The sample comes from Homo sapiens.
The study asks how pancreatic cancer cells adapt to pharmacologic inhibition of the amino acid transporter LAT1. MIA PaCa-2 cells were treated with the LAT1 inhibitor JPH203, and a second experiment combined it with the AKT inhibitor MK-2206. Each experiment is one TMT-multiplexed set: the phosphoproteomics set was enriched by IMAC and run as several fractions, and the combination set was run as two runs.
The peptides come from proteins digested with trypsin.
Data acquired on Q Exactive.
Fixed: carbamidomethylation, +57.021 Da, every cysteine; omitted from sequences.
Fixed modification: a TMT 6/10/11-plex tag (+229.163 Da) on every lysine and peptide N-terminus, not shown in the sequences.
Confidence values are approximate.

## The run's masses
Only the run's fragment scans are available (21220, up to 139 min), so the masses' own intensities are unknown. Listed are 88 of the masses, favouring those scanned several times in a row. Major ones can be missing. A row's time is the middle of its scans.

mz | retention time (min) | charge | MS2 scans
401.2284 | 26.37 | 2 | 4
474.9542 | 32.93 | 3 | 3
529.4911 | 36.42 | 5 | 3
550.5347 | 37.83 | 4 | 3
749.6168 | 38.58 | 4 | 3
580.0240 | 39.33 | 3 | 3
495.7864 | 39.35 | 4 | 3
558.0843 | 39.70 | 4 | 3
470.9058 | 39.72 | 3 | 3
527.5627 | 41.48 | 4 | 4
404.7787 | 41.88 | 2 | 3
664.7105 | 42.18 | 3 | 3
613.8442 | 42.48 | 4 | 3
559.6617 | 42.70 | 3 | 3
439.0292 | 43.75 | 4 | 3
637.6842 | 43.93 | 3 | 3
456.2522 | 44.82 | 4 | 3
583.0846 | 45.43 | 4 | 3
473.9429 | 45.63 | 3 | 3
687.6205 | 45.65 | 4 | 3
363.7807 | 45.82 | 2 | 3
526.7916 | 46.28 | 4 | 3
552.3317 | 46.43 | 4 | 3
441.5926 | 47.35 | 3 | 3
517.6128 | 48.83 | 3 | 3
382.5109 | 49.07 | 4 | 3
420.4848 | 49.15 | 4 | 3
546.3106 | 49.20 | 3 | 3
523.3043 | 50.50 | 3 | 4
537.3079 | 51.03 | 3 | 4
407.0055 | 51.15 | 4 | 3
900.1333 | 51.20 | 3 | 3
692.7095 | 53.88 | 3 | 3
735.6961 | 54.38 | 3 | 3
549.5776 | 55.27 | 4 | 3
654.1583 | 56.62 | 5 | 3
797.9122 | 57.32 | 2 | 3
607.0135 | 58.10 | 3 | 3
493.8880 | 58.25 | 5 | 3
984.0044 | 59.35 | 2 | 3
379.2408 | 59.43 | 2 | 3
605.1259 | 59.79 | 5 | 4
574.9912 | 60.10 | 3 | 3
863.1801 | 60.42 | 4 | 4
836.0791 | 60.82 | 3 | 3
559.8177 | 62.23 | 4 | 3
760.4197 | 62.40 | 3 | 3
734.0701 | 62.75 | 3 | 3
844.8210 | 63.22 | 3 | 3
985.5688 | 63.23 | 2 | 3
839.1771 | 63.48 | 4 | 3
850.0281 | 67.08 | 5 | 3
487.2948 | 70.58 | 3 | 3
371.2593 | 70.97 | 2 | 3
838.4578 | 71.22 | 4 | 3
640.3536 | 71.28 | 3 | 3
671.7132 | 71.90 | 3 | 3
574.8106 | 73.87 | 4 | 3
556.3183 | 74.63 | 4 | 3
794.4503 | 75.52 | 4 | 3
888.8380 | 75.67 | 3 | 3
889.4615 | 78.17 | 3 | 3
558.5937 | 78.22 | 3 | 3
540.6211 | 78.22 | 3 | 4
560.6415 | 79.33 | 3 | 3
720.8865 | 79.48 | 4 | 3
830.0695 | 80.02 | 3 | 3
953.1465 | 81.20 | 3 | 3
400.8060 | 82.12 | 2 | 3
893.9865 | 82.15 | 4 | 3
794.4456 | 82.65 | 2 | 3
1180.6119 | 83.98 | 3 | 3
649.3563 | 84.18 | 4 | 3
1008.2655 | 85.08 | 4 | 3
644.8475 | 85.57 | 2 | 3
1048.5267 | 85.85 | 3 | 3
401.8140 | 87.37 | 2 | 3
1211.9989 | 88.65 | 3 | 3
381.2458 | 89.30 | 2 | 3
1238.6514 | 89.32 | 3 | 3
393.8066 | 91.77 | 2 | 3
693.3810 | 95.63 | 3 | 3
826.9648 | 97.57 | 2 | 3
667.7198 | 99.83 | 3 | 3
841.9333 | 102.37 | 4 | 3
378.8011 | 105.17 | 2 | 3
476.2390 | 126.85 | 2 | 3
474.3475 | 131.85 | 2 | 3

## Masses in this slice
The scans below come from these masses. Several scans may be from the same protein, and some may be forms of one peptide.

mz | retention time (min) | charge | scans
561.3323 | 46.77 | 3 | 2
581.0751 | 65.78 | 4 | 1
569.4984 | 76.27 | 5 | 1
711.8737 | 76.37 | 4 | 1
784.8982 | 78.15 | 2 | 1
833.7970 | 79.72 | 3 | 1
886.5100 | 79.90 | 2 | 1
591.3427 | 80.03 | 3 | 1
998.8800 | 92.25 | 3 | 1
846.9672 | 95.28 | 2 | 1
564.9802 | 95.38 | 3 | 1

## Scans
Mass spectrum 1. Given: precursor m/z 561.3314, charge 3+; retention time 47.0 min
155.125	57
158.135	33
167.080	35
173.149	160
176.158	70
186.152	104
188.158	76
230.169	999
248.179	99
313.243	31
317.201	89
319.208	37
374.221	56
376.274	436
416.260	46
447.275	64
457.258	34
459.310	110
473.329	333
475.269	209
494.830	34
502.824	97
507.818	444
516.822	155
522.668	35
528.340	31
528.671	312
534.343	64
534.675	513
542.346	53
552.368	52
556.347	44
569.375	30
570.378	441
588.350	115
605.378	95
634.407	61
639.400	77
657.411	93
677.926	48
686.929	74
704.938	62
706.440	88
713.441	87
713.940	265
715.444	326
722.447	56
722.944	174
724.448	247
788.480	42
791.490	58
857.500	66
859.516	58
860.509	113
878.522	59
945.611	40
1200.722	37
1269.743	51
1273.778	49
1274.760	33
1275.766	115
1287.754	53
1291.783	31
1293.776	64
Leading candidate: SGTLKS[Phospho]PPK
Confidence: 99%
From: Rho guanine nucleotide exchange factor 7 (ARHGEF7, Q14155)
Ions assigned: 230.169 cleaved tag, 317.201 b1, 374.221 b2, 376.274 y1, 447.275 a3, 457.258 b3-H2O, 473.329 y2, 475.269 b3, 507.818 b6-H3PO4++, 528.671 parent-H3PO4+++, 552.368 y3-H2O, 556.347 b7-H3PO4++, 570.378 y3, 588.350 b4, 634.407 y8-H3PO4++, 639.400 y4-H3PO4, 945.611 b5

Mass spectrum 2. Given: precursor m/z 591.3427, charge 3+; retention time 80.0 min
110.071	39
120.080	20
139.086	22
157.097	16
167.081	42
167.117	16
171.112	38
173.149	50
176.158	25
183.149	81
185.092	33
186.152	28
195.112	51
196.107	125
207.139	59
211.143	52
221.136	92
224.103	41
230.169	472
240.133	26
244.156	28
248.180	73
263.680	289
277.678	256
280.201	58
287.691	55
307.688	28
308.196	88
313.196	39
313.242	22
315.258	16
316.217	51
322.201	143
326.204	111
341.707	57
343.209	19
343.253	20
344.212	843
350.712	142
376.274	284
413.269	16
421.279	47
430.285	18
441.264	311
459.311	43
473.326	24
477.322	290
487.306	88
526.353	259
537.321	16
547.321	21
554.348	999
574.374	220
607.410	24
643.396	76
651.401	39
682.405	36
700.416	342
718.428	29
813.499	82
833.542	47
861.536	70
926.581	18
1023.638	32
Leading candidate: NPLPPILGS[Phospho]PTK
Confidence: 99%
From: Serine/threonine-protein kinase ULK1 (ULK1, O75385)
Ions assigned: 167.117 internal PP-CO, 171.112 internal LG, 183.149 internal PL-CO, 195.112 internal PP, 211.143 internal PL, 230.169 cleaved tag, 287.691 y3++, 308.196 internal PLP, 316.217 a1, 322.201 y4-H3PO4++, 344.212 b1, 350.712 y5-H3PO4++, 376.274 y1, 413.269 a2, 421.279 internal LPPI, 441.264 b2, 459.311 y2-H2O, 477.322 y2, 526.353 a3, 537.321 b3-NH3, 554.348 b3, 574.374 y3, 643.396 y4-H3PO4, 651.401 b4, 700.416 y5-H3PO4, 813.499 y6-H3PO4, 833.542 a6, 861.536 b6, 926.581 y7-H3PO4, 1023.638 y8-H3PO4

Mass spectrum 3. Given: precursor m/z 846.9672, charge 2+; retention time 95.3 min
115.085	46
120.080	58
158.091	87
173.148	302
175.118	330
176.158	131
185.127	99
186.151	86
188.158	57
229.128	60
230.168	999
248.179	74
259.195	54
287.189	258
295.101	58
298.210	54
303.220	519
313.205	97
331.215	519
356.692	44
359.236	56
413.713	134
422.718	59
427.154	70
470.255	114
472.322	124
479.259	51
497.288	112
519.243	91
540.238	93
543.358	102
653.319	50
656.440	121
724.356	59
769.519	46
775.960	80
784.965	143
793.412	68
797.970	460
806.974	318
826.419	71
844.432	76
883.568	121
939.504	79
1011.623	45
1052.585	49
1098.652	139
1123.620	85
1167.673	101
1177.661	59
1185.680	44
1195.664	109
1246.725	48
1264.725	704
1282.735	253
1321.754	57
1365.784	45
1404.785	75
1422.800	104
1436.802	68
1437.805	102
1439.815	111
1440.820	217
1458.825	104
Leading candidate: TPS[Phospho]SQNLLALLAR
Confidence: 55%
Competing matches: T[Phospho]PSSQNLLALLAR (confidence 40%)
Too few site-determining ions to place the modification firmly.
From: Serine/threonine-protein kinase ULK1 (ULK1, O75385)
Ions assigned (best match): 158.091 y1-NH3, 175.118 y1, 185.127 internal LA, 229.128 y2-NH3, 230.168 cleaved tag, 298.210 internal LLA, 303.220 a1, 331.215 b1, 359.236 y3, 472.322 y4, 497.288 b3-H3PO4, 543.358 y5, 656.440 y6, 769.519 y7, 797.970 parent-H3PO4++, 826.419 b6-H3PO4, 883.568 y8, 939.504 b7-H3PO4, 1011.623 y9, 1052.585 b8-H3PO4, 1098.652 y10, 1123.620 b9-H3PO4, 1167.673 y11-H3PO4, 1264.725 y12-H3PO4

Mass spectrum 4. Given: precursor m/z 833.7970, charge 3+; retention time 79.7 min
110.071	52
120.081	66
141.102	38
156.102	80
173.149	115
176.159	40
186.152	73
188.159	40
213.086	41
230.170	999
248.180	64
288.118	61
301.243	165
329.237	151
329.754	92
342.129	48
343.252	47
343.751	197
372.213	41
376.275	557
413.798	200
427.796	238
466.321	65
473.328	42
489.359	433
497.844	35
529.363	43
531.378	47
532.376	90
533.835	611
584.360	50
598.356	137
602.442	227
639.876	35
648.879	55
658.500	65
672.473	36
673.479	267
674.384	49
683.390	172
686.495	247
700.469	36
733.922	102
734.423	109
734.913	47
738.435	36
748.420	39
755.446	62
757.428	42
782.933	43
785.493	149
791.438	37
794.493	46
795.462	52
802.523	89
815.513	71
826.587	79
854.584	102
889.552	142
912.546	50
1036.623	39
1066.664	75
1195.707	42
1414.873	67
Leading candidate: VKPAPDETS[Phospho]FSEALLK
Confidence: 65%
Competing matches: VKPAPDET[Phospho]SFSEALLK (confidence 30%)
Too few site-determining ions to place the modification firmly.
From: Interleukin enhancer-binding factor 2 (ILF2, Q12905)
Ions assigned (best match): 120.081 imm F, 213.086 internal PD, 230.170 cleaved tag, 288.118 internal SEA, 301.243 a1, 329.237 b1, 342.129 internal PDE, 343.751 b2++, 376.275 y1, 427.796 b4++, 489.359 y2, 533.835 b6++, 598.356 b7++, 602.442 y3, 639.876 b8-H2O++, 648.879 b8++, 658.500 a2, 673.479 y4, 683.390 b9-H3PO4++, 686.495 b2, 785.493 y5-NH3, 802.523 y5, 826.587 a4, 854.584 b4, 889.552 y6, 1036.623 y7, 1066.664 b6, 1195.707 b7

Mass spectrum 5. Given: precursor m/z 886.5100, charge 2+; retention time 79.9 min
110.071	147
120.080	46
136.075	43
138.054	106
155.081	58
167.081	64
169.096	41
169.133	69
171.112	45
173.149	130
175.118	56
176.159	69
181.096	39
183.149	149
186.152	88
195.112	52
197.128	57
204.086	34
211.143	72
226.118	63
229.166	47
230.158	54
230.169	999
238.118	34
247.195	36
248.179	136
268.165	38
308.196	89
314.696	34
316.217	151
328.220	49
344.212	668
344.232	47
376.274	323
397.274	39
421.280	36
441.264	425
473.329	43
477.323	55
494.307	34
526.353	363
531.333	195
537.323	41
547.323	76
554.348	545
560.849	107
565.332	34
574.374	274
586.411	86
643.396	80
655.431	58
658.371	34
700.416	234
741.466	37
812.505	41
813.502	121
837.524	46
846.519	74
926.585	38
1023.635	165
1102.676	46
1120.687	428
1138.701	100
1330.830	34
The same neutral mass as scan 2, in a different charge state and at about the same time. The peaks in common include that scan's b1, b2, b3, y1, y2 and y3.
Leading candidate: NPLPPILGS[Phospho]PTK
Confidence: 99%
From: Serine/threonine-protein kinase ULK1 (ULK1, O75385)
Ions assigned: 171.112 internal LG, 183.149 internal PL-CO, 195.112 internal PP, 211.143 internal PL, 230.169 cleaved tag, 308.196 internal PLP, 316.217 a1, 344.212 b1, 376.274 y1, 421.280 internal LPPI, 441.264 b2, 477.323 y2, 526.353 a3, 537.323 b3-NH3, 554.348 b3, 560.849 y9-H3PO4++, 574.374 y3, 643.396 y4-H3PO4, 700.416 y5-H3PO4, 813.502 y6-H3PO4, 837.524 parent-H3PO4++, 926.585 y7-H3PO4, 1023.635 y8-H3PO4, 1120.687 y9-H3PO4, 1330.830 y11-H3PO4

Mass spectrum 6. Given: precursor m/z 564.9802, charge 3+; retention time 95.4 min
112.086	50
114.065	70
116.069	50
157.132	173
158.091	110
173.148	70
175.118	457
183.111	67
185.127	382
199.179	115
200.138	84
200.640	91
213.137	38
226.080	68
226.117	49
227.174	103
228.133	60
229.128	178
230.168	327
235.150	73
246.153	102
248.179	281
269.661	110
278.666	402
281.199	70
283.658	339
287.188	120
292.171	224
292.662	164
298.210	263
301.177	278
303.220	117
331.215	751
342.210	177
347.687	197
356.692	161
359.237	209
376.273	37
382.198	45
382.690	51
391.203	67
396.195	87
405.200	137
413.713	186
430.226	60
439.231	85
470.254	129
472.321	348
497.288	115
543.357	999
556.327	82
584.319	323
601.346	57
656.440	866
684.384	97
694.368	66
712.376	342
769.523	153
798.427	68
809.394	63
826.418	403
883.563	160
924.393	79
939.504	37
Leading candidate: TPS[Phospho]SQNLLALLAR
Confidence: 55%
Competing matches: TPSS[Phospho]QNLLALLAR (confidence 40%)
Too few site-determining ions to place the modification firmly.
From: Serine/threonine-protein kinase ULK1 (ULK1, O75385)
Ions assigned (best match): 112.086 imm R-NH3, 157.132 internal LA-CO, 158.091 y1-NH3, 175.118 y1, 185.127 internal LA, 199.179 internal LL-CO, 200.138 internal NL-CO, 227.174 internal LL, 228.133 internal NL, 229.128 y2-NH3, 230.168 cleaved tag, 246.153 y2, 298.210 internal LLA, 303.220 a1, 331.215 b1, 342.210 y3-NH3, 359.237 y3, 472.321 y4, 497.288 b3-H3PO4, 543.357 y5, 584.319 b4-H3PO4, 656.440 y6, 712.376 b5-H3PO4, 769.523 y7, 826.418 b6-H3PO4, 883.563 y8, 924.393 b6, 939.504 b7-H3PO4

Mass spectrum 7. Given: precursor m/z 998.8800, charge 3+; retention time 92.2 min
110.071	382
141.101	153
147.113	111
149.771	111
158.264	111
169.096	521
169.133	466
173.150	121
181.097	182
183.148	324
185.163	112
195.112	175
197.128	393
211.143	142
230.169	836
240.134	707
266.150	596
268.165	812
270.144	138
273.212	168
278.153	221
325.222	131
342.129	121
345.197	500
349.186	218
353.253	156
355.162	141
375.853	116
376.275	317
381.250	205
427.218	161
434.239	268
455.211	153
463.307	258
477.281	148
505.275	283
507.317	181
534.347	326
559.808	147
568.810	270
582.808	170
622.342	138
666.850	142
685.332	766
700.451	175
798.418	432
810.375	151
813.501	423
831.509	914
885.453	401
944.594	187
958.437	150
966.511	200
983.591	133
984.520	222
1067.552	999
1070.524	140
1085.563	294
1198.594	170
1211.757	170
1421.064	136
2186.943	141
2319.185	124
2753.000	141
Leading candidate: not identified

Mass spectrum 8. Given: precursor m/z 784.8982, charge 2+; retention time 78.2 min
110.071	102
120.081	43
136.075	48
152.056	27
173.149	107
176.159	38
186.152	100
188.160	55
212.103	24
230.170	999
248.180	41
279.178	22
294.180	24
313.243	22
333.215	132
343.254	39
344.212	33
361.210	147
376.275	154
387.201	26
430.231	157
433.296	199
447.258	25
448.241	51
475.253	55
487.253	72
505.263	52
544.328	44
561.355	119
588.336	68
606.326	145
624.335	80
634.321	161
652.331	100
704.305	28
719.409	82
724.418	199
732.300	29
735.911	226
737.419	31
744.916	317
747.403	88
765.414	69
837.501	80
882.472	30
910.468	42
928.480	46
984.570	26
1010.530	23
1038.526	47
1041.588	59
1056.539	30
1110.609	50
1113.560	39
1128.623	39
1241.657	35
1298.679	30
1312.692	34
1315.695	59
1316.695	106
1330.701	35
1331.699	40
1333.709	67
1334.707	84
Leading candidate: MS[Phospho]GFIYQGK
Confidence: 99%
From: Rho guanine nucleotide exchange factor 7 (ARHGEF7, Q14155) (or a close relative)
Ions assigned: 120.081 imm F, 136.075 imm Y, 230.170 cleaved tag, 333.215 a1, 361.210 b1, 376.275 y1, 430.231 b2-H3PO4, 433.296 y2, 487.253 b3-H3PO4, 544.328 y3-NH3, 561.355 y3, 634.321 b4-H3PO4, 704.305 a4, 724.418 y4, 732.300 b4, 735.911 parent-H3PO4++, 747.403 b5-H3PO4, 837.501 y5, 910.468 b6-H3PO4, 984.570 y6, 1038.526 b7-H3PO4, 1041.588 y7, 1110.609 y8-H3PO4

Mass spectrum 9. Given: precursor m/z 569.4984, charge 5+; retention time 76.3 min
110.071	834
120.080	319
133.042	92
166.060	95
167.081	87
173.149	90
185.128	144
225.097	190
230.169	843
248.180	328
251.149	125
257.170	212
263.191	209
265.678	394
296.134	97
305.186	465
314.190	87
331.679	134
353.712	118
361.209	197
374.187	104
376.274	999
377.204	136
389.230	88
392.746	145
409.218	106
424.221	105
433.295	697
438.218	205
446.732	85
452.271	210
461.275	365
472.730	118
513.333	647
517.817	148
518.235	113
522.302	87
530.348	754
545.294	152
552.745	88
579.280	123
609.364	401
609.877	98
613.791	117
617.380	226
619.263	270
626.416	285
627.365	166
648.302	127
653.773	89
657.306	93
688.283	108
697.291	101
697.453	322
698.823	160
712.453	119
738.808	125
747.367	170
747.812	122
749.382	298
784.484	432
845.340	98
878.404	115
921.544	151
Leading candidate: RGPS[Phospho]PACSDSSTLALIHSALHK
Confidence: 99%
From: Rootletin (CROCC, Q5TZA2)
Ions assigned: 110.071 imm H, 133.042 imm C(cam), 185.128 internal LA, 225.097 internal HS, 230.169 cleaved tag, 251.149 internal IH, 257.170 y2++, 296.134 internal HSA, 305.186 b4-H3PO4++, 353.712 b5-H3PO4++, 376.274 y1, 389.230 b6-H3PO4++, 392.746 y5++, 409.218 internal IHSA, 438.218 b6++, 452.271 y6-H2O++, 461.275 y6++, 513.333 y2, 517.817 y7++, 518.235 b7++, 552.745 b8-H2O++, 609.364 b4-H3PO4, 609.877 y9++, 613.791 b10-H3PO4++, 619.263 b9++, 626.416 y3, 653.773 b10-H2O++, 657.306 b11-H3PO4++, 697.291 b11-H2O++, 697.453 y4, 747.812 b12-H2O++, 784.484 y5, 921.544 y6

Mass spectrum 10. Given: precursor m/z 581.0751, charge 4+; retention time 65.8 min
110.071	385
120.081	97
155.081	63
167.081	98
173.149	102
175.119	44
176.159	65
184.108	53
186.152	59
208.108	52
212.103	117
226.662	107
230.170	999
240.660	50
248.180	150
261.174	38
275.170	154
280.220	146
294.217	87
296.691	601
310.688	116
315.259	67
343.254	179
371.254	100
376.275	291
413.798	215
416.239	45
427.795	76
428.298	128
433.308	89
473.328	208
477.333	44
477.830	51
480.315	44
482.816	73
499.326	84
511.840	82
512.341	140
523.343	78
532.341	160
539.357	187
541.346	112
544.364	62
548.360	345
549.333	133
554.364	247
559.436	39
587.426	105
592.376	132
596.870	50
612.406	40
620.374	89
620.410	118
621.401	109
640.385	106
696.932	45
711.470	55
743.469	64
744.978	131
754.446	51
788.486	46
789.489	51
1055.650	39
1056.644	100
Leading candidate: LHS[Phospho]APNLSDLHVVRPK
Confidence: 99%
From: Serine/threonine-protein kinase ULK1 (ULK1, O75385)
Ions assigned: 110.071 imm H, 230.170 cleaved tag, 240.660 b2++, 275.170 b3-H3PO4++, 310.688 b4-H3PO4++, 315.259 a1, 343.254 b1, 376.275 y1, 416.239 b6-H3PO4++, 473.328 y2, 480.315 b2, 482.816 y6++, 539.357 y7++, 549.333 b3-H3PO4, 596.870 y8++, 612.406 y3-NH3, 620.374 b4-H3PO4, 640.385 y9++, 696.932 y10++, 711.470 y4-NH3

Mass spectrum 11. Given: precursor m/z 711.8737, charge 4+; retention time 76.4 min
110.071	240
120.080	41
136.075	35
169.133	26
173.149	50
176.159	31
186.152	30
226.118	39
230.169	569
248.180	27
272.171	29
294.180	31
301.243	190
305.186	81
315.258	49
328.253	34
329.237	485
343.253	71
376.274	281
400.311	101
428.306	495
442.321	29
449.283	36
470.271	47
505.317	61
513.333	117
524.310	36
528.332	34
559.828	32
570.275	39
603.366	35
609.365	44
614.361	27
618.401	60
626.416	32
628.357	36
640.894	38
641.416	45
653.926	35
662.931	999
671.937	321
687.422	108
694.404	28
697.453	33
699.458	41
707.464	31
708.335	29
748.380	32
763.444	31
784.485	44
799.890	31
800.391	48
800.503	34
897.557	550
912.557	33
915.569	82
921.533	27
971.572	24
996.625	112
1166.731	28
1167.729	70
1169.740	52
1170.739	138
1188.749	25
Leading candidate: RGPS[Phospho]PACSDSSTLALIHSALHK via the M+1 peak
Confidence: 90%
From: Rootletin (CROCC, Q5TZA2)
Ions assigned: 110.071 imm H, 230.169 cleaved tag, 305.186 b4-H3PO4++, 376.274 y1, 513.333 y2, 570.275 b9-H3PO4++, 609.365 b4-H3PO4, 626.416 y3, 697.453 y4, 784.485 y5, 799.890 b14-H3PO4++, 800.391 b14-H3PO4++ iso1

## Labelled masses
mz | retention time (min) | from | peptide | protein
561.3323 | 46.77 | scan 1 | SGTLKS[Phospho]PPK | ARHGEF7
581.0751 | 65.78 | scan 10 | LHS[Phospho]APNLSDLHVVRPK | ULK1
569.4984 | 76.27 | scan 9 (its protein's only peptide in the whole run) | RGPS[Phospho]PACSDSSTLALIHSALHK | CROCC (rests on one peptide)
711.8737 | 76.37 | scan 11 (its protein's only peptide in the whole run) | RGPS[Phospho]PACSDSSTLALIHSALHK via the M+1 peak | CROCC (rests on one peptide)
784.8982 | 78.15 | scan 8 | MS[Phospho]GFIYQGK | ARHGEF7 (or a close relative)
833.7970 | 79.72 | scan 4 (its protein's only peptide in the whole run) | VKPAPDETS[Phospho]FSEALLK (site uncertain) | ILF2 (rests on one peptide)
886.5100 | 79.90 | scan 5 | NPLPPILGS[Phospho]PTK | ULK1
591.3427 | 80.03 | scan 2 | NPLPPILGS[Phospho]PTK | ULK1
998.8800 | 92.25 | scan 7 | unknown | -
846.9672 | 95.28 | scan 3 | TPS[Phospho]SQNLLALLAR (site uncertain) | ULK1
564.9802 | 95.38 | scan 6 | TPS[Phospho]SQNLLALLAR (site uncertain) | ULK1

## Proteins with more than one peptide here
- Scans 1 and 8: 2 peptides of Rho guanine nucleotide exchange factor 7 (ARHGEF7, Q14155). These scans cover residues 252-260 and 517-525 of its 803 residues. 1 of the peptides could also come from a close relative.
- Scans 2, 3, 5, 6 and 10: 3 peptides of Serine/threonine-protein kinase ULK1 (ULK1, O75385). These scans cover residues 554-569, 615-626 and 636-648 of its 1050 residues.